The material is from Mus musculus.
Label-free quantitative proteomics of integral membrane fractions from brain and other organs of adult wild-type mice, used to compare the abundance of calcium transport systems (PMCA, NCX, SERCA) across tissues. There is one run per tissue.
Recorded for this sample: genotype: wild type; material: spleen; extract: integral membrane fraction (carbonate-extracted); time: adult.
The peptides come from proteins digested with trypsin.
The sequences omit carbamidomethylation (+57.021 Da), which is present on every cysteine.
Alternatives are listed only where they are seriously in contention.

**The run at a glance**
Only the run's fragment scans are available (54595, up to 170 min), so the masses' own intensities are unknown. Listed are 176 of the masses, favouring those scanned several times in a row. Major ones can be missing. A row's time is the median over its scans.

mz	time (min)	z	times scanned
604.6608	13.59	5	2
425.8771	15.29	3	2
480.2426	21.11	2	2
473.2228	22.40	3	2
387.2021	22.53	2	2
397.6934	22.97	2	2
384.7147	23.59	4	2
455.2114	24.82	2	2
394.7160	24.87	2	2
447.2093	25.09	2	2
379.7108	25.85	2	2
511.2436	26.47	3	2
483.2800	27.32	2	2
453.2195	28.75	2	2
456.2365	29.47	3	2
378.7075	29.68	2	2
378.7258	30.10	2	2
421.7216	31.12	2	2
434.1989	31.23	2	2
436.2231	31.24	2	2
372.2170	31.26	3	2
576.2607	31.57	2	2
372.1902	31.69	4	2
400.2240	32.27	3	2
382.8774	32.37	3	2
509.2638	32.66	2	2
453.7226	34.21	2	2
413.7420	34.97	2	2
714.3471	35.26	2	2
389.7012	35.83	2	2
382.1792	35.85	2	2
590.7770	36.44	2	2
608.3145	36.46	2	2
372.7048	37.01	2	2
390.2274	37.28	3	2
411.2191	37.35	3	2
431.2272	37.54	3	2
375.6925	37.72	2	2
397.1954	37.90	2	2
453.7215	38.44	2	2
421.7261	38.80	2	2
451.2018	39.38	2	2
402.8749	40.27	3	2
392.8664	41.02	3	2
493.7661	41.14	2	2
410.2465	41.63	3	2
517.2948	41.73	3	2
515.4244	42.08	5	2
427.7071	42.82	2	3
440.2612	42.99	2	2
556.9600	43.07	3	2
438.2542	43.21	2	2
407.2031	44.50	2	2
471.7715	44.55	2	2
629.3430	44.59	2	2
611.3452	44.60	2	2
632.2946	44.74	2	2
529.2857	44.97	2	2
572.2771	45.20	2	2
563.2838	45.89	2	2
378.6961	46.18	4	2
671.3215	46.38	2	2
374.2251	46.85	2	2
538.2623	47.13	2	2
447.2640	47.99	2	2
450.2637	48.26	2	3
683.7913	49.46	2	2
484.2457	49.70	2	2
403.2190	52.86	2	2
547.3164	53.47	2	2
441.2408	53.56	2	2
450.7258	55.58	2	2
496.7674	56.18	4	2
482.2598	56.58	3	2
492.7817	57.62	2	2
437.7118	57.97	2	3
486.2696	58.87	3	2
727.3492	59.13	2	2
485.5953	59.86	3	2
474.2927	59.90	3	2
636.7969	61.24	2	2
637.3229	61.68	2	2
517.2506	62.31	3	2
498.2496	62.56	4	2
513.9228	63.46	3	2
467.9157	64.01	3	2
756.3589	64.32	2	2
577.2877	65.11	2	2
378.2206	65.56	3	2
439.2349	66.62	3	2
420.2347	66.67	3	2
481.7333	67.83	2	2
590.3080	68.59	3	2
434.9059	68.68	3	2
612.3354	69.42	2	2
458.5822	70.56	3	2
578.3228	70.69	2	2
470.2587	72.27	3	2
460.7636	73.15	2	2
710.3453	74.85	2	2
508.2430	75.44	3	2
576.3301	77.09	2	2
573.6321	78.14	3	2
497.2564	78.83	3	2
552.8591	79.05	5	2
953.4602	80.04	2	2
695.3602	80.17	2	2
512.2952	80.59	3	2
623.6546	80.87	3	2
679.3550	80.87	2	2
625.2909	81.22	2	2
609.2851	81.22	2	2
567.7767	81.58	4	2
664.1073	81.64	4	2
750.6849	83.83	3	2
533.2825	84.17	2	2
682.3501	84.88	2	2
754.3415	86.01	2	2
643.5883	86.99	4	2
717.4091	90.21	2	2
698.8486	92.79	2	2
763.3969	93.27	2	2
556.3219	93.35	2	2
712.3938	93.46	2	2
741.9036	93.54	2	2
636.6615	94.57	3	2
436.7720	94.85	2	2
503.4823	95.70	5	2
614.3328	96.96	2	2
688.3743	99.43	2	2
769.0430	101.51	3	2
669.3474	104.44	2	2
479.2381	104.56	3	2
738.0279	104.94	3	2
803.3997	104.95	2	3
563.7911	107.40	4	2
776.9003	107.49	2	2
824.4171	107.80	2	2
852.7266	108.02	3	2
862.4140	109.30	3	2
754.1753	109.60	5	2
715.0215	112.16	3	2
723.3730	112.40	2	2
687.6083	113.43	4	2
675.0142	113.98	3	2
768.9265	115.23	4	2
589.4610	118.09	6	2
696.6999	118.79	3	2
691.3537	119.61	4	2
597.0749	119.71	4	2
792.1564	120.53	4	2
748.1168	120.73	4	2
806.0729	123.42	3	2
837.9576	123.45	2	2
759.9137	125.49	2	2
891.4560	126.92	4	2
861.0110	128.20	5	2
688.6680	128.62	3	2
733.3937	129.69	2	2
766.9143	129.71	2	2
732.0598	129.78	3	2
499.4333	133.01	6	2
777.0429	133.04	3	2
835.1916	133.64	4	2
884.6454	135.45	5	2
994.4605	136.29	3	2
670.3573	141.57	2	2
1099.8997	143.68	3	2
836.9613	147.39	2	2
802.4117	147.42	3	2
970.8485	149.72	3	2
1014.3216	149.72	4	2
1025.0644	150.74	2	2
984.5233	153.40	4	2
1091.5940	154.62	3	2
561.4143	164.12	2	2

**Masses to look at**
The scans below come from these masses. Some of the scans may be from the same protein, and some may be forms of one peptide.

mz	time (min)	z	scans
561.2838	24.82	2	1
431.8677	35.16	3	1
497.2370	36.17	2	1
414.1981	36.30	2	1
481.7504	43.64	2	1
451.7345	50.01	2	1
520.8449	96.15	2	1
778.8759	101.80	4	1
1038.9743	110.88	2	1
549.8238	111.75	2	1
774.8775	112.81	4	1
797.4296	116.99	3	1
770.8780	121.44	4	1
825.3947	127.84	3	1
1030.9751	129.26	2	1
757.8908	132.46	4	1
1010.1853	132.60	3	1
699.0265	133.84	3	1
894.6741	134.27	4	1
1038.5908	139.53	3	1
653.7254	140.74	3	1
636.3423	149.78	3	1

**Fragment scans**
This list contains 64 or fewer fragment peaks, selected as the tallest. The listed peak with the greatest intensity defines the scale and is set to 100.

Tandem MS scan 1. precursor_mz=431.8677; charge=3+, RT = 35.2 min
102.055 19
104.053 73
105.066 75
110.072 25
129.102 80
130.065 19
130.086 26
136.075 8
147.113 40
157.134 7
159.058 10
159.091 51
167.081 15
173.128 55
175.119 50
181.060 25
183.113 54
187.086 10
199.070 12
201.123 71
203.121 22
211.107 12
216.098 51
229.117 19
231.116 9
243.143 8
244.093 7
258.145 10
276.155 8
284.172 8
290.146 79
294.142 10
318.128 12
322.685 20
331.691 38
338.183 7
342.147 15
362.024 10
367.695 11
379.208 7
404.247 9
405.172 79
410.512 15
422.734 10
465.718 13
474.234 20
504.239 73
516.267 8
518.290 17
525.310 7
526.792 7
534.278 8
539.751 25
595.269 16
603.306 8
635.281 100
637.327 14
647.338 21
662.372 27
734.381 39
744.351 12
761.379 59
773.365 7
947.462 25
Fragment ions: 147.11 is y1 +K; 276.16 is y2 +E; 404.25 is y3 +K; 518.29 is y4 +N; 647.34 is y5 +E; 761.38 is y6 +N; 947.46 is y7 +W; 474.23 is y7++; 539.75 is y8++ +M; 216.10 is b2 +SQ; 129.10 is y1-H2O; 130.09 is y1-NH3; 258.15 is y2-H2O; 744.35 is y6-NH3; 465.72 is y7-NH3++; 595.27 is y9-NH3++; 199.07 is b2-NH3; 102.06 is Imm-E; 104.05 is Imm-M; 159.09 is Imm-W
Top candidate: SQMWNENKEK (confidence 99%)
Source protein: MS4A4C protein (Ms4a4c, Q9D3F6)

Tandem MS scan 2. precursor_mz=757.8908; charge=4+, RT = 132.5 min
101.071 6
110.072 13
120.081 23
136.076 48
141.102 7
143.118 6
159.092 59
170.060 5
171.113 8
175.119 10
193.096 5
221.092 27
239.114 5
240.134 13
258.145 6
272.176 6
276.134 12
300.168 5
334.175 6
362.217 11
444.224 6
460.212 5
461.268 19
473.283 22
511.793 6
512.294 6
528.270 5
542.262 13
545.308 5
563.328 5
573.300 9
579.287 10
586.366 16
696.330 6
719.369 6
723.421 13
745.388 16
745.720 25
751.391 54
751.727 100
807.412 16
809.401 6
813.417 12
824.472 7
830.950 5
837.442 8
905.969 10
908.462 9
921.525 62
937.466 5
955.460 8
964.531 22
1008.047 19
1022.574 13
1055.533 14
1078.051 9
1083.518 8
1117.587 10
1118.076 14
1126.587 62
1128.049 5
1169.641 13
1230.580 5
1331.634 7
Fragment ions: 175.12 is y1 +R; 473.28 is y4 +GLQ; 586.37 is y5 +L; 723.42 is y6 +H; 362.22 is y6++; 824.47 is y7 +T; 921.53 is y8 +P; 461.27 is y8++; 1022.57 is y9 +T; 511.79 is y9++; 1169.64 is y10 +F; 837.44 is y14++; 905.97 is y15++ +H; 1078.05 is y19++; 1126.59 is y20++ +P; 751.39 is y20+++; 813.42 is y21+++ +W; 221.09 is b2 +YG; 334.18 is b3 +L; 1118.08 is y20-NH3++; 573.30 is b6-H2O; 193.10 is a2; 143.12 is int GL-CO; 171.11 is int GL; 239.11 is int HT; 240.13 is int LGS-H2O; 258.15 is int LGS; 272.18 is int LW-CO; 276.13 is int QF; 300.17 is int LW; 444.22 is int GSLW; 579.29 is int PGSSLH; 101.07 is Imm-Q; 110.07 is Imm-H; 120.08 is Imm-F; 136.08 is Imm-Y; 159.09 is Imm-W; 512.29 is y9++ 13C; 751.73 is y20+++ 13C
Top candidate: YGLGSLWPGSSLHTQFQFTPTHLGLQR (confidence 99%)
Source protein: Protein 4.2 (Epb42, P49222)

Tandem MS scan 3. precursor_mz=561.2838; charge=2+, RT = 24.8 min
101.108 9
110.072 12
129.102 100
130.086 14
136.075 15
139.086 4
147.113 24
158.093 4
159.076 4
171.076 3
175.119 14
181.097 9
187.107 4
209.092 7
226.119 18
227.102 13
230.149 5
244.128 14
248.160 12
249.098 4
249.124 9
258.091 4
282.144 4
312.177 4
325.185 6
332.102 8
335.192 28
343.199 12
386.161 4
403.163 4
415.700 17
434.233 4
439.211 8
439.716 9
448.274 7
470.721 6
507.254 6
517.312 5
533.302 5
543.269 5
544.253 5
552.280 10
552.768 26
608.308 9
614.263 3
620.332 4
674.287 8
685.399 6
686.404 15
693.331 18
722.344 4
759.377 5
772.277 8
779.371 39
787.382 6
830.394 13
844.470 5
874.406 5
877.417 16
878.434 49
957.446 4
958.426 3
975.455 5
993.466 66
Fragment ions: 147.11 is y1 +K; 248.16 is y2 +T; 335.19 is y3 +S; 448.27 is y4 +I; 608.31 is y5 +C; 722.34 is y6 +N; 779.37 is y7 +G; 878.43 is y8 +V; 439.72 is y8++; 993.47 is y9 +D; 244.13 is b2 +KD; 343.20 is b3 +V; 674.29 is b6 +GNC; 787.38 is b7 +I; 874.41 is b8 +S; 975.46 is b9 +T; 129.10 is y1-H2O; 130.09 is y1-NH3; 230.15 is y2-H2O; 226.12 is b2-H2O; 227.10 is b2-NH3; 325.19 is b3-H2O; 249.12 is b5-NH3++; 957.45 is b9-H2O; 958.43 is b9-NH3; 101.11 is a1; 759.38 is a7; 552.28 is precursor-H2O++; 552.77 is precursor-NH3++; 332.10 is int GNC
Top candidate: KDVGNCISTK (confidence 99%)
Source protein: Protein 4.2 (Epb42, P49222)

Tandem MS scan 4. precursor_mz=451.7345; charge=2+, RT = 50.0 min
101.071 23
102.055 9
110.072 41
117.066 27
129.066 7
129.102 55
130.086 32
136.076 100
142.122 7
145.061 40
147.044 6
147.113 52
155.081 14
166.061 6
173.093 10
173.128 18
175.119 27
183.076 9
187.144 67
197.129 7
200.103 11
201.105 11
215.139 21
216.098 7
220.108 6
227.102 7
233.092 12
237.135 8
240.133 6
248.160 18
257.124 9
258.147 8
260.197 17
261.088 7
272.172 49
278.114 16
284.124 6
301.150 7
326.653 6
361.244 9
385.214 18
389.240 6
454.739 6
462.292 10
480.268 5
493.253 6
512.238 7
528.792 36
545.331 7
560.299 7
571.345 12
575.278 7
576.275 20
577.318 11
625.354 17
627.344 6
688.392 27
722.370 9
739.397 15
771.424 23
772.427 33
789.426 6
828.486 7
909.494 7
Fragment ions: 147.11 is y1 +K; 248.16 is y2 +T; 361.24 is y3 +I; 462.29 is y4 +T; 625.35 is y5 +Y; 739.40 is y6 +N; 278.11 is b2 +YN; 129.10 is y1-H2O; 130.09 is y1-NH3; 722.37 is y6-NH3; 261.09 is b2-NH3; 136.08 is Imm-Y
Top candidate: YNYTITK (confidence 99%)
Source protein: MS4A4C protein (Ms4a4c, Q9D3F6)
Probably co-isolated: SGAQVHPEGVELK [z=3] - 145.06 is b2; 216.10 is b3; 260.20 is y2; 389.24 is y3; 545.33 is y5; 771.42 is y7

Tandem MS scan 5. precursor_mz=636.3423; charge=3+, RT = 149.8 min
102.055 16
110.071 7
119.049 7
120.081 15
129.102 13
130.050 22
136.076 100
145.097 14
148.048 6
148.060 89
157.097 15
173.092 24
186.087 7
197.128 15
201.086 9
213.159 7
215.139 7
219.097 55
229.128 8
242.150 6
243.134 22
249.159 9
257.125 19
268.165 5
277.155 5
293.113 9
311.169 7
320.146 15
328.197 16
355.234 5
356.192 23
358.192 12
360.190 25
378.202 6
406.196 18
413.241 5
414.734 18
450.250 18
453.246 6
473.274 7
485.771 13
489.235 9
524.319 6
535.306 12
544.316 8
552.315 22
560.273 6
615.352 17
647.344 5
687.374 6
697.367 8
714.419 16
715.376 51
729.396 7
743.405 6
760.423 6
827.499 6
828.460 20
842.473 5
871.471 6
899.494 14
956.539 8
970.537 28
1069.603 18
Fragment ions: 148.06 is y1 +E; 219.10 is y2 +A; 320.15 is y3 +T; 157.10 is b2 +VG; 356.19 is b5 +AGA; 453.25 is b6 +P; 552.32 is b7 +V; 715.38 is b8 +Y; 828.46 is b9 +L; 899.49 is b10 +A; 970.54 is b11 +A; 1069.60 is b12 +V; 130.05 is y1-H2O; 201.09 is y2-H2O; 697.37 is b8-H2O; 129.10 is a2; 328.20 is a5; 524.32 is a7; 145.10 is int TA-CO; 173.09 is int TA; 186.09 is int GAG; 197.13 is int PV; 213.16 is int VL; 215.14 is int LT; 242.15 is int AAV; 243.13 is int LE; 249.16 is int YL-CO; 257.13 is int GAGA; 268.17 is int APV; 277.16 is int YL; 293.11 is int EY; 355.23 is int LAAV; 360.19 is int PVY; 378.20 is int YLT; 406.20 is int LEY; 413.24 is int AVLE; 473.27 is int PVYL; 544.32 is int PVYLA; 615.35 is int PVYLAA; 102.06 is Imm-E; 136.08 is Imm-Y
Top candidate: VGAGAPVYLAAVLEYLTAE (confidence 99%)
Source protein: Histone H2AX (H2ax, P27661) (or a close relative)

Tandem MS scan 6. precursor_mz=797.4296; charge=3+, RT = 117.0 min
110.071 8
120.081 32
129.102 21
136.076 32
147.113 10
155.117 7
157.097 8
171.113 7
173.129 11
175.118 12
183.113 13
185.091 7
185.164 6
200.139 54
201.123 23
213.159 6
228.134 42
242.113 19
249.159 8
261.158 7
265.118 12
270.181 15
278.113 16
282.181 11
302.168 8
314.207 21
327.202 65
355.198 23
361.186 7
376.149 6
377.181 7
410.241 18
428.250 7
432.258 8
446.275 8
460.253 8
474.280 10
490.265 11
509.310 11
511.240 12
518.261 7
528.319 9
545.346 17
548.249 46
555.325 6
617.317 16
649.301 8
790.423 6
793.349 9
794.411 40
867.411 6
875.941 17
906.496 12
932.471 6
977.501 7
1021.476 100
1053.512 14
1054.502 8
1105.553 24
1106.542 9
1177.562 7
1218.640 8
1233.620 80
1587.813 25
Fragment ions: 147.11 is y1 +K; 1233.62 is y10; 617.32 is y10++; 1587.81 is y14; 794.41 is y14++; 875.94 is y15++ +Y; 228.13 is b2 +NL; 327.20 is b3 +V; 428.25 is b4 +T; 129.10 is y1-H2O; 410.24 is b4-H2O; 509.31 is b5-H2O; 200.14 is a2; 242.11 is int PSG; 314.21 is int LVT; 355.20 is int PSGI; 136.08 is Imm-Y
Top candidate: NLVTVLYPSGIPDDQLQAYRK (confidence 90%)
Source protein: Ufm1-specific protease 2 (Ufsp2, Q99K23)

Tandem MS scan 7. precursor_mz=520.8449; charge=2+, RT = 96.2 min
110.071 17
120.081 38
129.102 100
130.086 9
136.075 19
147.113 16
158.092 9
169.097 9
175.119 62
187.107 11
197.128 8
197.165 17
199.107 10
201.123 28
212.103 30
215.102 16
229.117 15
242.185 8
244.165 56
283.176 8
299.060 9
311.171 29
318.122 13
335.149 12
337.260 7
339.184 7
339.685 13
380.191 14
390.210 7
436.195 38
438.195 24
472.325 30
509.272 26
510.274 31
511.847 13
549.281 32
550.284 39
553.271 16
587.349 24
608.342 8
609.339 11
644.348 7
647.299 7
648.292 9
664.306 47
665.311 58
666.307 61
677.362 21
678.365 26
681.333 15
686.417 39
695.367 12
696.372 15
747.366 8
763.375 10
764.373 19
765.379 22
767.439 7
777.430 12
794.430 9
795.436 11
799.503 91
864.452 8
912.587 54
Fragment ions: 175.12 is y1 +R; 472.33 is y4 +AIL; 587.35 is y5 +D; 686.42 is y6 +V; 799.50 is y7 +L; 912.59 is y8 +L; 242.19 is b2 +KL; 158.09 is y1-NH3; 337.26 is b3-H2O; 511.85 is precursor-H2O++
Top candidate: KLLVDAILR (confidence 99%)
Source protein: Ufm1-specific protease 2 (Ufsp2, Q99K23)
Probably co-isolated: VPTPNVSVVDLTCR [z=3] - 197.13 is b2; 335.15 is y2; 436.20 is y3; 509.27 is b5; 549.28 is y4; 608.34 is b6; 664.31 is y5; 695.37 is b7; 763.38 is y6

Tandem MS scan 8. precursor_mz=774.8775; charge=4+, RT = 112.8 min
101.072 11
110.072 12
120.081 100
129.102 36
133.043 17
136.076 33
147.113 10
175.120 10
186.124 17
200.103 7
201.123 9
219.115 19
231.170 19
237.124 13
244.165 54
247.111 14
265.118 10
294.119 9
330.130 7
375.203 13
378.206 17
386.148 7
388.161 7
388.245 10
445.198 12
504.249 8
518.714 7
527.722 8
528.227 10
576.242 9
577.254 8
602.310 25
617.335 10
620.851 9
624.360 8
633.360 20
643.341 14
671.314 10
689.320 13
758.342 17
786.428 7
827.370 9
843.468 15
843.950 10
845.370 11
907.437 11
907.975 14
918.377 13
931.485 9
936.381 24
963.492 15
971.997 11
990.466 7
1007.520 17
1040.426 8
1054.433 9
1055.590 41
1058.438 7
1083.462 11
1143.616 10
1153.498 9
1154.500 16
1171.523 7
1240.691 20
Fragment ions: 147.11 is y1 +K; 244.17 is y2 +P; 375.20 is y3 +M; 504.25 is y4 +E; 617.34 is y5 +I; 1055.59 is y9; 1240.69 is y11 +GK; 620.85 is y11++; 786.43 is y14++ +M[Oxidation]AI; 843.47 is y15++ +N; 907.98 is y16++ +E; 972.00 is y17++ +Q; 1007.52 is y18++ +A; 388.16 is b3 +YSH; 576.24 is b5 +TS; 689.32 is b6 +L; 936.38 is b8 +SC; 1083.46 is b9 +F; 1154.50 is b10 +A; 129.10 is y1-H2O; 963.49 is y17-NH3++; 671.31 is b6-H2O; 758.34 is b7-H2O; 918.38 is b8-H2O; 186.12 is int GK; 200.10 is int AQ; 201.12 is int SL; 101.07 is Imm-Q; 110.07 is Imm-H; 120.08 is Imm-F; 133.04 is Imm-C(cam); 136.08 is Imm-Y
Top candidate: YSHTSLSCFAQENM[Oxidation]AIGKPDLIIEMPK (confidence 99%)
Source protein: Protein 4.2 (Epb42, P49222)

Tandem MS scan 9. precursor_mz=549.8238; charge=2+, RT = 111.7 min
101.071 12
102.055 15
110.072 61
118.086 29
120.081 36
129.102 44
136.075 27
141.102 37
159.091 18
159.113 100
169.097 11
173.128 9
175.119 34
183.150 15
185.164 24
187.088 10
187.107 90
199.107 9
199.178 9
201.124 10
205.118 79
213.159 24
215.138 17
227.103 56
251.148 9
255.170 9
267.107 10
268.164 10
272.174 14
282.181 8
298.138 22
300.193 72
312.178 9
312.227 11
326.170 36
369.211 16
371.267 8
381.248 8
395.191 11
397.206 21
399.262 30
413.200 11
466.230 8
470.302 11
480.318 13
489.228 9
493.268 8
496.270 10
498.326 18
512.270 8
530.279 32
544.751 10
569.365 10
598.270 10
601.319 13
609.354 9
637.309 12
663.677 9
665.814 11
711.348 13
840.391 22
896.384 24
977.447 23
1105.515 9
Fragment ions: 118.09 is y1 +V; 205.12 is y2 +S; 530.28 is y5 +PEV; 601.32 is y6 +A; 187.11 is b2 +SV; 300.19 is b3 +L; 399.26 is b4 +V; 498.33 is b5 +V; 569.37 is b6 +A; 512.27 is y5-H2O; 169.10 is b2-H2O; 282.18 is b3-H2O; 381.25 is b4-H2O; 480.32 is b5-H2O; 159.11 is a2; 371.27 is a4; 268.16 is int VAP; 298.14 is int APE; 312.23 is int VLV; 326.17 is int PEV; 397.21 is int VAPE; 413.20 is int PEVS; 102.06 is Imm-E
Top candidate: SVLVVAPEVSV (confidence 99%)
Source protein: Protein 4.2 (Epb42, P49222)

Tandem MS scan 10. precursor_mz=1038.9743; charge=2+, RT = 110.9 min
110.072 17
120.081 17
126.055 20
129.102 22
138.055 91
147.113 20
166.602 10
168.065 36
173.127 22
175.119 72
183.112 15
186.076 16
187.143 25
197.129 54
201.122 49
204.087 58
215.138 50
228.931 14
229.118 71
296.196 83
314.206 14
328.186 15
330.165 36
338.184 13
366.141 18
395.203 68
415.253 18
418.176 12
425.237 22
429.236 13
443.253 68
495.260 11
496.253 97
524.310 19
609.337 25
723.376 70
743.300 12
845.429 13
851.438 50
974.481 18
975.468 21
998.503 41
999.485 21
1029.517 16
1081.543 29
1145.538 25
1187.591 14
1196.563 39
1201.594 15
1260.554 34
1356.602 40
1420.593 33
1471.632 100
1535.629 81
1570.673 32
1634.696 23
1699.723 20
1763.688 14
Fragment ions: 175.12 is y1 +R; 338.18 is y2 +Y; 395.20 is y3 +G; 496.25 is y4 +T; 609.34 is y5 +L; 723.38 is y6 +N; 851.44 is y7 +Q; 998.50 is y8 +F; 1145.54 is y9 +M[Oxidation]; 1260.55 is y10 +D; 1420.59 is y11 +C; 1535.63 is y12 +D; 1634.70 is y13 +V; 215.14 is b2 +LT; 314.21 is b3 +V; 443.25 is b4 +E; 1081.54 is y9-CH4SO; 1196.56 is y10-CH4SO; 1356.60 is y11-CH4SO; 1471.63 is y12-CH4SO; 197.13 is b2-H2O; 296.20 is b3-H2O; 425.24 is b4-H2O; 524.31 is b5-H2O; 187.14 is a2; 415.25 is a4; 173.13 is int TV-CO; 183.11 is int TV-H2O; 201.12 is int TV; 229.12 is int VE; 328.19 is int VEV; 330.17 is int TVE; 429.24 is int TVEV; 120.08 is Imm-F
Top candidate: LTVEVDCDM[Oxidation]FQNLTGYR (confidence 99%)
Source protein: Protein 4.2 (Epb42, P49222)

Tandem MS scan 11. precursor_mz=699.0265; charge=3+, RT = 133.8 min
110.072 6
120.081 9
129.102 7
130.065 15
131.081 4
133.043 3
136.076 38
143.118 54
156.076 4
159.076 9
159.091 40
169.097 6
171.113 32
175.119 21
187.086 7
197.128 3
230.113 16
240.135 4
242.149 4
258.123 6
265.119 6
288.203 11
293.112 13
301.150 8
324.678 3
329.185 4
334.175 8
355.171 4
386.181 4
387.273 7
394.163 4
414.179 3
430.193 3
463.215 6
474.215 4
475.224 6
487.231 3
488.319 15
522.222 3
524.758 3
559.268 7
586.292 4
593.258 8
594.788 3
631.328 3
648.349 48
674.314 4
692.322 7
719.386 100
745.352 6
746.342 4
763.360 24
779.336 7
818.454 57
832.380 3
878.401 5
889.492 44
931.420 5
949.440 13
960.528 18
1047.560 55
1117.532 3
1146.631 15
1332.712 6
Fragment ions: 175.12 is y1 +R; 288.20 is y2 +L; 387.27 is y3 +V; 488.32 is y4 +T; 648.35 is y5 +C; 324.68 is y5++; 719.39 is y6 +A; 818.45 is y7 +V; 889.49 is y8 +A; 960.53 is y9 +A; 1047.56 is y10 +S; 1146.63 is y11 +V; 1332.71 is y12 +W; 171.11 is b2 +AV; 334.18 is b3 +Y; 463.22 is b4 +E; 692.32 is b6 +TQ; 763.36 is b7 +A; 949.44 is b8 +W; 631.33 is y5-NH3; 674.31 is b6-H2O; 745.35 is b7-H2O; 746.34 is b7-NH3; 1117.53 is b10-H2O; 143.12 is a2; 131.08 is int SA-CO; 159.08 is int SA; 230.11 is int TQ; 242.15 is int AAV; 258.12 is int AW; 265.12 is int YE-CO; 293.11 is int YE; 301.15 is int TQA; 386.18 is int QAW; 394.16 is int YET; 430.19 is int ETQA; 487.23 is int TQAW; 522.22 is int YETQ; 133.04 is Imm-C(cam); 136.08 is Imm-Y; 159.09 is Imm-W
Top candidate: AVYETQAWVSAAVACTVLR (confidence 99%)
Source protein: Protein 4.2 (Epb42, P49222)

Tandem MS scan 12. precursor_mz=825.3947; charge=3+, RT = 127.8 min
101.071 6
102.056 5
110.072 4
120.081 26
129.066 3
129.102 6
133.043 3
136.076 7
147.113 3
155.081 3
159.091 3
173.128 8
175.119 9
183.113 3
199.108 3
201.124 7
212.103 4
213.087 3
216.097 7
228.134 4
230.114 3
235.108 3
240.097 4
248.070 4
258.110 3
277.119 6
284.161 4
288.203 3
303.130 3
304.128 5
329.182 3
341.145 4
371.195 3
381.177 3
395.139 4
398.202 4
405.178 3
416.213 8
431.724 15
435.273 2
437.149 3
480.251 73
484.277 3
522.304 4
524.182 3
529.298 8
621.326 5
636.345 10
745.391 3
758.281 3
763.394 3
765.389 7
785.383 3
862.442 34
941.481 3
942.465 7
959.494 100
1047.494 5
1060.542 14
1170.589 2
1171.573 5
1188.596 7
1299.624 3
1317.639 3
Fragment ions: 175.12 is y1 +R; 288.20 is y2 +L; 435.27 is y3 +F; 522.30 is y4 +S; 636.35 is y5 +N; 765.39 is y6 +E; 862.44 is y7 +P; 431.72 is y7++; 959.49 is y8 +P; 480.25 is y8++; 1060.54 is y9 +T; 1188.60 is y10 +Q; 1317.64 is y11 +E; 201.12 is b2 +LS; 416.21 is b4 +TN; 529.30 is b5 +L; 763.39 is b7 +SF; 941.48 is y8-H2O; 942.47 is y8-NH3; 1170.59 is y10-H2O; 1171.57 is y10-NH3; 1299.62 is y11-H2O; 183.11 is b2-H2O; 284.16 is b3-H2O; 398.20 is b4-H2O; 745.39 is b7-H2O; 173.13 is a2; 199.11 is int TP; 212.10 is int QT-H2O; 216.10 is int TN; 228.13 is int NL; 230.11 is int QT; 235.11 is int SF; 240.10 is int EQ-H2O; 248.07 is int SC; 258.11 is int EQ; 277.12 is int FE; 303.13 is int STN; 329.18 is int TNL; 341.15 is int PEN; 395.14 is int FSC; 405.18 is int FEQ; 437.15 is int CFE; 524.18 is int SCFE; 101.07 is Imm-Q; 102.06 is Imm-E; 120.08 is Imm-F; 133.04 is Imm-C(cam)
Top candidate: LSTNLSFSCFEQTPPENSFLR (confidence 99%)
Source protein: Protein 4.2 (Epb42, P49222)

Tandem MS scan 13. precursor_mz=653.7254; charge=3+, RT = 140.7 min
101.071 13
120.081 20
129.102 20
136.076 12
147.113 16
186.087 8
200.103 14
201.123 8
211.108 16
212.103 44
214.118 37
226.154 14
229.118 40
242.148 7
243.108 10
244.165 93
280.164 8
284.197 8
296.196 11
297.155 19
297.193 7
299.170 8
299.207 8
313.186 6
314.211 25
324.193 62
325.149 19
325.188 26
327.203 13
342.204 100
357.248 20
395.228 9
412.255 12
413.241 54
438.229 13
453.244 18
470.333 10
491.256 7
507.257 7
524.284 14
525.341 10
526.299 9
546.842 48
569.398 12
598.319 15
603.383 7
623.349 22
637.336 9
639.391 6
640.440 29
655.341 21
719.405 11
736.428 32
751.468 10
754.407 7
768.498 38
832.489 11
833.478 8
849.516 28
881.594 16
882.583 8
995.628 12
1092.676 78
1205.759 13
Fragment ions: 147.11 is y1 +K; 244.17 is y2 +P; 357.25 is y3 +L; 470.33 is y4 +L; 569.40 is y5 +V; 640.44 is y6 +A; 768.50 is y7 +Q; 995.63 is y9 +NI; 1092.68 is y10 +P; 546.84 is y10++; 1205.76 is y11 +L; 603.38 is y11++; 229.12 is b2 +[Formyl]-VT; 342.20 is b3 +I; 413.24 is b4 +A; 598.32 is b6 +QG; 655.34 is b7 +G; 754.41 is b8 +V; 129.10 is y1-H2O; 226.15 is y2-H2O; 751.47 is y7-NH3; 211.11 is b2-H2O; 324.19 is b3-H2O; 395.23 is b4-H2O; 637.34 is b7-H2O; 201.12 is a2; 314.21 is a3; 186.09 is int QG; 200.10 is int AQ; 212.10 is int PN; 214.12 is int GGV; 242.15 is int IQ; 243.11 is int QGG; 284.20 is int AVL; 299.17 is int QAV; 313.19 is int IAQ; 325.19 is int LPN; 327.20 is int GGVL; 412.26 is int IQAV; 453.24 is int PNIQ; 524.28 is int PNIQA; 623.35 is int PNIQAV; 101.07 is Imm-Q
Top candidate: [Formyl]-VTIAQGGVLPNIQAVLLPK (confidence 85%)
Source protein: Histone H2AX (H2ax, P27661) (or a close relative)

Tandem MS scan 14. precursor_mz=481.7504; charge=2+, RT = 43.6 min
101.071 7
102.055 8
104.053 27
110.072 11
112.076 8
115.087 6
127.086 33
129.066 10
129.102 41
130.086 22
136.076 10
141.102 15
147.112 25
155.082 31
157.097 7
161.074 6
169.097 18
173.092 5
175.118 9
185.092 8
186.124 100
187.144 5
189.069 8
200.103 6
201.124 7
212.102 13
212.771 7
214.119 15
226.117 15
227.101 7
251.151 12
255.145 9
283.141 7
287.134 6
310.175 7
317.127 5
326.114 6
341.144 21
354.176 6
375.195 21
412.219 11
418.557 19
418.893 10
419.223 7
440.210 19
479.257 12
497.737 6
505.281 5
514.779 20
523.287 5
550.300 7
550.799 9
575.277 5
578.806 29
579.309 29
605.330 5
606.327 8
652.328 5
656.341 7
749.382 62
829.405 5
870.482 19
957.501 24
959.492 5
Fragment ions: 147.11 is y1 +K; 310.18 is y2 +Y; 523.29 is y4 +NV; 652.33 is y5 +E; 749.38 is y6 +P; 375.20 is y6++; 214.12 is b2 +NV; 440.21 is b4 +PE; 129.10 is y1-H2O; 130.09 is y1-NH3; 186.12 is a2; 412.22 is a4; 341.14 is int PEN; 102.06 is Imm-E; 136.08 is Imm-Y
Top candidate: NVPENVYK (confidence 99%)
Source protein: MS4A4C protein (Ms4a4c, Q9D3F6)

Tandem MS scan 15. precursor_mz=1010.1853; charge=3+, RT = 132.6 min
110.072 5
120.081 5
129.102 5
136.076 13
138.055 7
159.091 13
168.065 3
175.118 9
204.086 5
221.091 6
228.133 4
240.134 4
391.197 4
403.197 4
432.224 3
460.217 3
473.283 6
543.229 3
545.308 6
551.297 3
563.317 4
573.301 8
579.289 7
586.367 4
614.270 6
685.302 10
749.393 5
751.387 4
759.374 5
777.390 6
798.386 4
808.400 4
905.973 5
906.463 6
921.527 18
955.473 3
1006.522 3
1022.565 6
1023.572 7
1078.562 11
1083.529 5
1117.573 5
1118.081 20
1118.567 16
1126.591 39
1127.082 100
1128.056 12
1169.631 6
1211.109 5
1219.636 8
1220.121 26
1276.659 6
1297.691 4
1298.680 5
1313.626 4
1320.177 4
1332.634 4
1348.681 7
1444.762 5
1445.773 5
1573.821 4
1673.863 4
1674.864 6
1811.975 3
The same neutral mass as scan 2, at another charge and at about the same time. Shared peaks include scan 2's y1, y4, y5, y8, y9, y10, y15++ and y20++.
Fragment ions: 175.12 is y1 +R; 473.28 is y4 +GLQ; 586.37 is y5 +L; 921.53 is y8 +PTH; 1022.57 is y9 +T; 1169.63 is y10 +F; 1297.69 is y11 +Q; 1444.76 is y12 +F; 1673.86 is y14 +TQ; 905.97 is y15++ +H; 1126.59 is y20++; 1219.64 is y21++ +W; 221.09 is b2 +YG; 391.20 is b4 +LG; 777.39 is b7 +SLW; 1117.57 is y20-H2O++; 1118.08 is y20-NH3++; 1211.11 is y21-NH3++; 460.22 is b5-H2O; 573.30 is b6-H2O; 759.37 is b7-H2O; 749.39 is a7; 228.13 is int GLG; 579.29 is int PGSSLH; 110.07 is Imm-H; 120.08 is Imm-F; 136.08 is Imm-Y; 159.09 is Imm-W; 1023.57 is y9 13C; 1445.77 is y12 13C; 1674.86 is y14 13C
Top candidate: YGLGSLWPGSSLHTQFQFTPTHLGLQR (confidence 99%)
Source protein: Protein 4.2 (Epb42, P49222)

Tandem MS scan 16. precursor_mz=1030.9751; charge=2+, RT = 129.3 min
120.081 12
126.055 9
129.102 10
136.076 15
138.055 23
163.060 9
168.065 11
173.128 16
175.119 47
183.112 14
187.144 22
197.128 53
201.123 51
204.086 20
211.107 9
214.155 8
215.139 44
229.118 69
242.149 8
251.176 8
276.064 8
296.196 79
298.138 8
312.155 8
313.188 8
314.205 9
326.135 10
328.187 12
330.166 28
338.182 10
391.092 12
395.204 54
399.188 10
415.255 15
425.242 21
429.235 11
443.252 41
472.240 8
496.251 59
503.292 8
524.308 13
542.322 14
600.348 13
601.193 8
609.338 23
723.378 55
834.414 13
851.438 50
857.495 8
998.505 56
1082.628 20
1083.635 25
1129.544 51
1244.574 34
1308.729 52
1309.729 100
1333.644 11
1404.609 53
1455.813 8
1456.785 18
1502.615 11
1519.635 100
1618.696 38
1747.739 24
Compared with scan 10, the neutral mass is about 16.00 Da lighter. Recurring here: scan 10's y1, y2, y3, y4, y5, y6, y7 and y8. Moved by the same mass: scan 10's y9 to 1129.54, y10 to 1244.57, y11 to 1404.61, y12 to 1519.64, y13 to 1618.70.
Fragment ions: 175.12 is y1 +R; 338.18 is y2 +Y; 395.20 is y3 +G; 496.25 is y4 +T; 609.34 is y5 +L; 723.38 is y6 +N; 851.44 is y7 +Q; 998.51 is y8 +F; 1129.54 is y9 +M; 1244.57 is y10 +D; 1404.61 is y11 +C; 1519.64 is y12 +D; 1618.70 is y13 +V; 1747.74 is y14 +E; 215.14 is b2 +LT; 314.21 is b3 +V; 443.25 is b4 +E; 542.32 is b5 +V; 834.41 is y7-NH3; 1502.62 is y12-NH3; 197.13 is b2-H2O; 296.20 is b3-H2O; 425.24 is b4-H2O; 524.31 is b5-H2O; 187.14 is a2; 415.26 is a4; 173.13 is int TV-CO; 183.11 is int TV-H2O; 201.12 is int TV; 211.11 is int VE-H2O; 229.12 is int VE; 276.06 is int DC; 312.16 is int TVE-H2O; 328.19 is int VEV; 330.17 is int TVE; 391.09 is int DCD; 429.24 is int TVEV; 120.08 is Imm-F; 136.08 is Imm-Y
Top candidate: LTVEVDCDMFQNLTGYR (confidence 99%)
Source protein: Protein 4.2 (Epb42, P49222)

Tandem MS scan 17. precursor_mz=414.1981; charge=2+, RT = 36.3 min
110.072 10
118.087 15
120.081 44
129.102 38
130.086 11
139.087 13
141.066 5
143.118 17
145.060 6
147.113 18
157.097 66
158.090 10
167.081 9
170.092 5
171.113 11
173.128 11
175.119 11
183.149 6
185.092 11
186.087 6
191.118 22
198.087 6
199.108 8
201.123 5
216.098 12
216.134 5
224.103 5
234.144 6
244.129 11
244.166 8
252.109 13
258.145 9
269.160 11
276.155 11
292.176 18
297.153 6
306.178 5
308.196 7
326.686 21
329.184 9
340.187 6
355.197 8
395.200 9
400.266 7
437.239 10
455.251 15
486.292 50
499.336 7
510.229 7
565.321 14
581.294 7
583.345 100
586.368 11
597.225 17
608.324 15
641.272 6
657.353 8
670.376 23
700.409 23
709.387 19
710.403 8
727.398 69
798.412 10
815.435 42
Fragment ions: 118.09 is y1 +V; 252.11 is b2 +NH; 597.23 is b5 +SEE; 110.07 is Imm-H
Top candidate: NHSEEIV (confidence 25%)
Source protein: MS4A4C protein (Ms4a4c, Q9D3F6), if the peptide is right
Probably co-isolated: IGGTVDNSVRPK [z=3] - 147.11 is y1; 171.11 is b2; 244.17 is y2; 329.18 is b4; 400.27 is y3; 499.34 is y4; 586.37 is y5; 700.41 is y6; 815.44 is y7

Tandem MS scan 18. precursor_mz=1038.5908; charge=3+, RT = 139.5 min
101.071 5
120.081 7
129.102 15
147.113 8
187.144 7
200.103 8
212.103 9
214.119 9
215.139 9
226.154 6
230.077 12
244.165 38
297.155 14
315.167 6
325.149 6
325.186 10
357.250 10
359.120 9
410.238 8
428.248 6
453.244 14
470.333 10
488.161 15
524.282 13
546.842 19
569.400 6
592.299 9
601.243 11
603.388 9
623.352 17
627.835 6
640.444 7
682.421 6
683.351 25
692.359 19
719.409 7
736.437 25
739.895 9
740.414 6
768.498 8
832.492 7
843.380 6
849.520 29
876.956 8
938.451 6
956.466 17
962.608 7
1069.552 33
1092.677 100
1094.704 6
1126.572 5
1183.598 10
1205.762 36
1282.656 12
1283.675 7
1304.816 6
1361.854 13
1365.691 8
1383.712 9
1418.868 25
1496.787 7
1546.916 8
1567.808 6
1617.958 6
Against scan 13, the neutral mass is about 1154.60 Da heavier. Recurring here: scan 13's y4, y5, y6, y7, y10, y10++, y11 and y11++. Moved by the same mass: scan 13's b2 to 1383.71 (b13 here), b3 to 1496.79 (b14 here).
Fragment ions: 147.11 is y1 +K; 244.17 is y2 +P; 357.25 is y3 +L; 470.33 is y4 +L; 569.40 is y5 +V; 640.44 is y6 +A; 768.50 is y7 +Q; 1092.68 is y10 +PNI; 546.84 is y10++; 1205.76 is y11 +L; 603.39 is y11++; 1304.82 is y12 +V; 1361.85 is y13 +G; 1418.87 is y14 +G; 1546.92 is y15 +Q; 1617.96 is y16 +A; 230.08 is b2 +ND; 359.12 is b3 +E; 488.16 is b4 +E; 601.24 is b5 +L; 843.38 is b7 +NK; 956.47 is b8 +L; 1069.55 is b9 +L; 1126.57 is b10 +G; 1183.60 is b11 +G; 592.30 is b11++; 1282.66 is b12 +V; 1383.71 is b13 +T; 692.36 is b13++; 1496.79 is b14 +I; 876.96 is b17++ +AQG; 129.10 is y1-H2O; 226.15 is y2-H2O; 938.45 is b8-H2O; 1365.69 is b13-H2O; 683.35 is b13-H2O++; 739.90 is b14-H2O++; 187.14 is int TI-CO; 200.10 is int AQ; 212.10 is int PN; 214.12 is int GGV; 215.14 is int TI; 315.17 is int GGVT; 325.19 is int LPN; 453.24 is int PNIQ; 524.28 is int PNIQA; 623.35 is int PNIQAV; 101.07 is Imm-Q
Top candidate: NDEELNKLLGGVTIAQGGVLPNIQAVLLPK (confidence 99%)
Source protein: Histone H2AX (H2ax, P27661) (or a close relative)

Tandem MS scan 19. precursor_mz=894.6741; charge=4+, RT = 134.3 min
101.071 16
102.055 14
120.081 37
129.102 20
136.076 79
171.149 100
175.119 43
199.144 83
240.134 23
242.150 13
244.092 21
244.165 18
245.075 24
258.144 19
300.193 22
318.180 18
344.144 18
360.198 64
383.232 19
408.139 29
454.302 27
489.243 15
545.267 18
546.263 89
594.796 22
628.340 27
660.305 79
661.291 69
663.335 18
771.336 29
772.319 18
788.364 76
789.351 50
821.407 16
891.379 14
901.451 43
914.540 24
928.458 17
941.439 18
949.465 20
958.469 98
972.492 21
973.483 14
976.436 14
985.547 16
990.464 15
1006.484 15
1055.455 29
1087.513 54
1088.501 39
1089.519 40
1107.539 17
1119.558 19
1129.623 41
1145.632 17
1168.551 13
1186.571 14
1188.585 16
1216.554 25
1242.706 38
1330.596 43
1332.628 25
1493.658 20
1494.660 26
Fragment ions: 175.12 is y1 +R; 360.20 is y3 +GQ; 489.24 is y4 +E; 546.26 is y5 +G; 660.31 is y6 +N; 788.36 is y7 +Q; 901.45 is y8 +L; 958.47 is y9 +G; 1087.51 is y10 +E; 1216.55 is y11 +E; 1330.60 is y12 +N; 1493.66 is y13 +Y; 199.14 is b2 +VV; 300.19 is b3 +T; 663.34 is b6 +TFD; 821.41 is b8 +SA; 949.47 is b9 +Q; 1006.48 is b10 +G; 1107.54 is b11 +T; 771.34 is y7-NH3; 941.44 is y9-NH3; 383.23 is b4-H2O; 1089.52 is b11-H2O; 1188.59 is b12-H2O; 171.15 is a2; 240.13 is int GTV-H2O; 242.15 is int LQ; 244.09 is int NE; 245.08 is int DE; 258.14 is int GTV; 344.14 is int VDE; 408.14 is int DEY; 101.07 is Imm-Q; 102.06 is Imm-E; 120.08 is Imm-F; 136.08 is Imm-Y; 1494.66 is y13 13C
Top candidate: VVTTFDSAQGTVGSLLVDEYYNEEGLQNGEGQR (confidence 99%)
Source protein: Protein 4.2 (Epb42, P49222)
Probably co-isolated: LFGMVLGSAPYTVPLPK [z=2] - 244.17 is y2; 318.18 is b3; 454.30 is y4; 914.54 is y8; 1129.62 is y11; 1242.71 is y12

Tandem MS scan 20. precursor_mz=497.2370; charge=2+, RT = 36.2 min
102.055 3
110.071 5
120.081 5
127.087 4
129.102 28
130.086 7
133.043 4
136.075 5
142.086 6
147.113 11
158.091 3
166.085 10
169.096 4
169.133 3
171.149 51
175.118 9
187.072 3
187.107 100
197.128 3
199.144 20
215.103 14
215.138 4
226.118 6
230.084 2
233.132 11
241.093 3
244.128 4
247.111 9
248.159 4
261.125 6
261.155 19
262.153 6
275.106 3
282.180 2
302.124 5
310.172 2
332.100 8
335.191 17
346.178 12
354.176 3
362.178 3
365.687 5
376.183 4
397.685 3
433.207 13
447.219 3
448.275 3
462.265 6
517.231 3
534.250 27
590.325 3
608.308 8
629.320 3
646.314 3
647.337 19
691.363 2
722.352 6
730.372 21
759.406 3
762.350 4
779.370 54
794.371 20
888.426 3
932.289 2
Relative to scan 3, this peptide measures about 128.09 Da lighter. The peaks in common include scan 3's y1, y2, y3, y4, y5, y6 and y7. Shifted by that mass: that scan's b3 to 215.10 (b2 here).
Fragment ions: 147.11 is y1 +K; 248.16 is y2 +T; 335.19 is y3 +S; 448.28 is y4 +I; 608.31 is y5 +C; 722.35 is y6 +N; 779.37 is y7 +G; 215.10 is b2 +DV; 129.10 is y1-H2O; 130.09 is y1-NH3; 762.35 is y7-NH3; 187.11 is a2; 244.13 is a3; 332.10 is int GNC; 133.04 is Imm-C(cam)
Top candidate: DVGNCISTK (confidence 99%)
Source protein: Protein 4.2 (Epb42, P49222)
Probably co-isolated: VVM[Oxidation]ITGDNK [z=2] - 199.14 is b2; 261.16 is y2; 346.18 is b3; 376.18 is y3; 433.21 is y4; 534.25 is y5; 647.34 is y6; 794.37 is y7

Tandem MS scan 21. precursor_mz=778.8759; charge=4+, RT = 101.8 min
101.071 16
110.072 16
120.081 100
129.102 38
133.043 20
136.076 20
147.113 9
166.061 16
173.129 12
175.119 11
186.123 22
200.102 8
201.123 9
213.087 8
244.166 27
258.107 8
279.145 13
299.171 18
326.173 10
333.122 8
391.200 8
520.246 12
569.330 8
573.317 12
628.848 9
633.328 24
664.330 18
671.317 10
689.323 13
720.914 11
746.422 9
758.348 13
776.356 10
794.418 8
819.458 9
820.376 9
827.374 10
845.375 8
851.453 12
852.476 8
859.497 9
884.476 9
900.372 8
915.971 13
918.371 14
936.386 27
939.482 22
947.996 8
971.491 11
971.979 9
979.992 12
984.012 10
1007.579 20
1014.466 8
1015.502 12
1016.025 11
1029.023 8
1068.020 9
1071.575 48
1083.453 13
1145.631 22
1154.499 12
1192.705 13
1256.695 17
Relative to scan 8, the neutral mass is about 15.99 Da heavier. Shared peaks include that scan's b6, b8, b9, b10, y1 and y2. Moved by the same mass: scan 8's y3 to 391.20, y4 to 520.25, y5 to 633.33, y9 to 1071.58, y11 to 1256.70.
Fragment ions: 147.11 is y1 +K; 244.17 is y2 +P; 391.20 is y3 +M[Oxidation]; 520.25 is y4 +E; 633.33 is y5 +I; 746.42 is y6 +I; 859.50 is y7 +L; 1071.58 is y9 +PD; 1256.70 is y11 +GK; 628.85 is y11++; 720.91 is y13++ +AI; 794.42 is y14++ +M[Oxidation]; 851.45 is y15++ +N; 915.97 is y16++ +E; 979.99 is y17++ +Q; 1015.50 is y18++ +A; 689.32 is b6; 776.36 is b7 +S; 936.39 is b8 +C; 1083.45 is b9 +F; 1154.50 is b10 +A; 129.10 is y1-H2O; 569.33 is y5-CH4SO; 1007.58 is y9-CH4SO; 948.00 is y17-CH4SO++; 971.49 is y17-NH3++; 671.32 is b6-H2O; 758.35 is b7-H2O; 918.37 is b8-H2O; 173.13 is int SL-CO; 186.12 is int GK; 200.10 is int AQ; 201.12 is int SL; 213.09 is int PD; 258.11 is int QE; 326.17 is int PDL; 333.12 is int NM[Oxidation]A; 101.07 is Imm-Q; 110.07 is Imm-H; 120.08 is Imm-F; 133.04 is Imm-C(cam); 136.08 is Imm-Y
Top candidate: YSHTSLSCFAQENM[Oxidation]AIGKPDLIIEM[Oxidation]PK (confidence 99%)
Source protein: Protein 4.2 (Epb42, P49222)

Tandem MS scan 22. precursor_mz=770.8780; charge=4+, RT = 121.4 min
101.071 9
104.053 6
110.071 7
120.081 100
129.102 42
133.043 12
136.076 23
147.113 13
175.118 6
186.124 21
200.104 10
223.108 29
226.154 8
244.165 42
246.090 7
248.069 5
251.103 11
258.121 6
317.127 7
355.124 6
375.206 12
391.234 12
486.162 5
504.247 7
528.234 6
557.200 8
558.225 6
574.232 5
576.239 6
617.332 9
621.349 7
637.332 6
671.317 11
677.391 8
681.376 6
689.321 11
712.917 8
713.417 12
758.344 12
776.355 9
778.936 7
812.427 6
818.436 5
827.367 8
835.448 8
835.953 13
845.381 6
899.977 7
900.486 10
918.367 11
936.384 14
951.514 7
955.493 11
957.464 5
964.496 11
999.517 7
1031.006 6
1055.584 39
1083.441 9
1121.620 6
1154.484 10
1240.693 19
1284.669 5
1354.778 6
Compared with scan 8, the neutral mass is about 16.00 Da lighter. Recurring here: that scan's b10, y1, y2, y3, y4, y5, y9 and y11. Moved by the same mass, divided by the ion's charge: that scan's y16++ to 899.98, y18++ to 999.52.
Fragment ions: 147.11 is y1 +K; 244.17 is y2 +P; 375.21 is y3 +M; 504.25 is y4 +E; 617.33 is y5 +I; 1055.58 is y9; 1240.69 is y11 +GK; 677.39 is y12++ +I; 712.92 is y13++ +A; 835.45 is y15++ +NM; 899.98 is y16++ +E; 999.52 is y18++ +AQ; 251.10 is b2 +YS; 576.24 is b5 +HTS; 689.32 is b6 +L; 776.36 is b7 +S; 936.38 is b8 +C; 1083.44 is b9 +F; 1154.48 is b10 +A; 129.10 is y1-H2O; 226.15 is y2-H2O; 955.49 is y17-NH3++; 558.23 is b5-H2O; 671.32 is b6-H2O; 758.34 is b7-H2O; 918.37 is b8-H2O; 223.11 is a2; 186.12 is int GK; 200.10 is int AQ; 246.09 is int NM; 248.07 is int SC; 317.13 is int NMA; 681.38 is int PDLIIE; 101.07 is Imm-Q; 104.05 is Imm-M; 110.07 is Imm-H; 120.08 is Imm-F; 133.04 is Imm-C(cam); 136.08 is Imm-Y; 713.42 is y13++ 13C; 835.95 is y15++ 13C; 900.49 is y16++ 13C
Top candidate: YSHTSLSCFAQENMAIGKPDLIIEMPK (confidence 99%)
Source protein: Protein 4.2 (Epb42, P49222)

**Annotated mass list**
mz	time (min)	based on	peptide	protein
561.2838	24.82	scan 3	KDVGNCISTK	Epb42
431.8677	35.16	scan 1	SQMWNENKEK	Ms4a4c
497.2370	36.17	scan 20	DVGNCISTK	Epb42
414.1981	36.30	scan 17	NHSEEIV (only a guess)	Ms4a4c, if the peptide is right
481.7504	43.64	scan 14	NVPENVYK	Ms4a4c
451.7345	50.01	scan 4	YNYTITK	Ms4a4c
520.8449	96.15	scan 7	KLLVDAILR	Ufsp2
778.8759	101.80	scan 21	YSHTSLSCFAQENM[Oxidation]AIGKPDLIIEM[Oxidation]PK	Epb42
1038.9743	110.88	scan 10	LTVEVDCDM[Oxidation]FQNLTGYR	Epb42
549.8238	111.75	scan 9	SVLVVAPEVSV	Epb42
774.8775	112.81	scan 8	YSHTSLSCFAQENM[Oxidation]AIGKPDLIIEMPK	Epb42
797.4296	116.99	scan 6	NLVTVLYPSGIPDDQLQAYRK	Ufsp2
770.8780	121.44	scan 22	YSHTSLSCFAQENMAIGKPDLIIEMPK	Epb42
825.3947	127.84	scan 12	LSTNLSFSCFEQTPPENSFLR	Epb42
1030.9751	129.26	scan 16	LTVEVDCDMFQNLTGYR	Epb42
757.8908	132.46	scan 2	YGLGSLWPGSSLHTQFQFTPTHLGLQR	Epb42
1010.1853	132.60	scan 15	YGLGSLWPGSSLHTQFQFTPTHLGLQR	Epb42
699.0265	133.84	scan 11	AVYETQAWVSAAVACTVLR	Epb42
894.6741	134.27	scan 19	VVTTFDSAQGTVGSLLVDEYYNEEGLQNGEGQR	Epb42
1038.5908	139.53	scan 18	NDEELNKLLGGVTIAQGGVLPNIQAVLLPK	H2ax (or a close relative)
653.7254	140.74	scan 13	[Formyl]-VTIAQGGVLPNIQAVLLPK	H2ax (or a close relative)
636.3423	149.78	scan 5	VGAGAPVYLAAVLEYLTAE	H2ax (or a close relative)

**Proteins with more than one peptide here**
- Scans 1, 4 and 14: 3 peptides of MS4A4C protein (Ms4a4c, Q9D3F6). These scans cover residues 26-35, 140-146 and 212-219 of its 226 residues. Scan 17 may belong here too.
- Scans 2, 3, 8, 9, 10, 11, 12, 15, 16, 19, 20, 21 and 22: 9 peptides of Protein 4.2 (Epb42, P49222). These scans cover residues 262-280, 288-320, 412-421, 543-563, 570-596 and 637-691 of its 691 residues.
- Scans 5, 13 and 18: 3 peptides of Histone H2AX (H2ax, P27661). These scans cover residues 44-62 and 90-119 of its 143 residues. Each could also come from a close relative.
- Scans 6 and 7: 2 peptides of Ufm1-specific protease 2 (Ufsp2, Q99K23). These scans cover residues 159-167 and 200-220 of its 461 residues.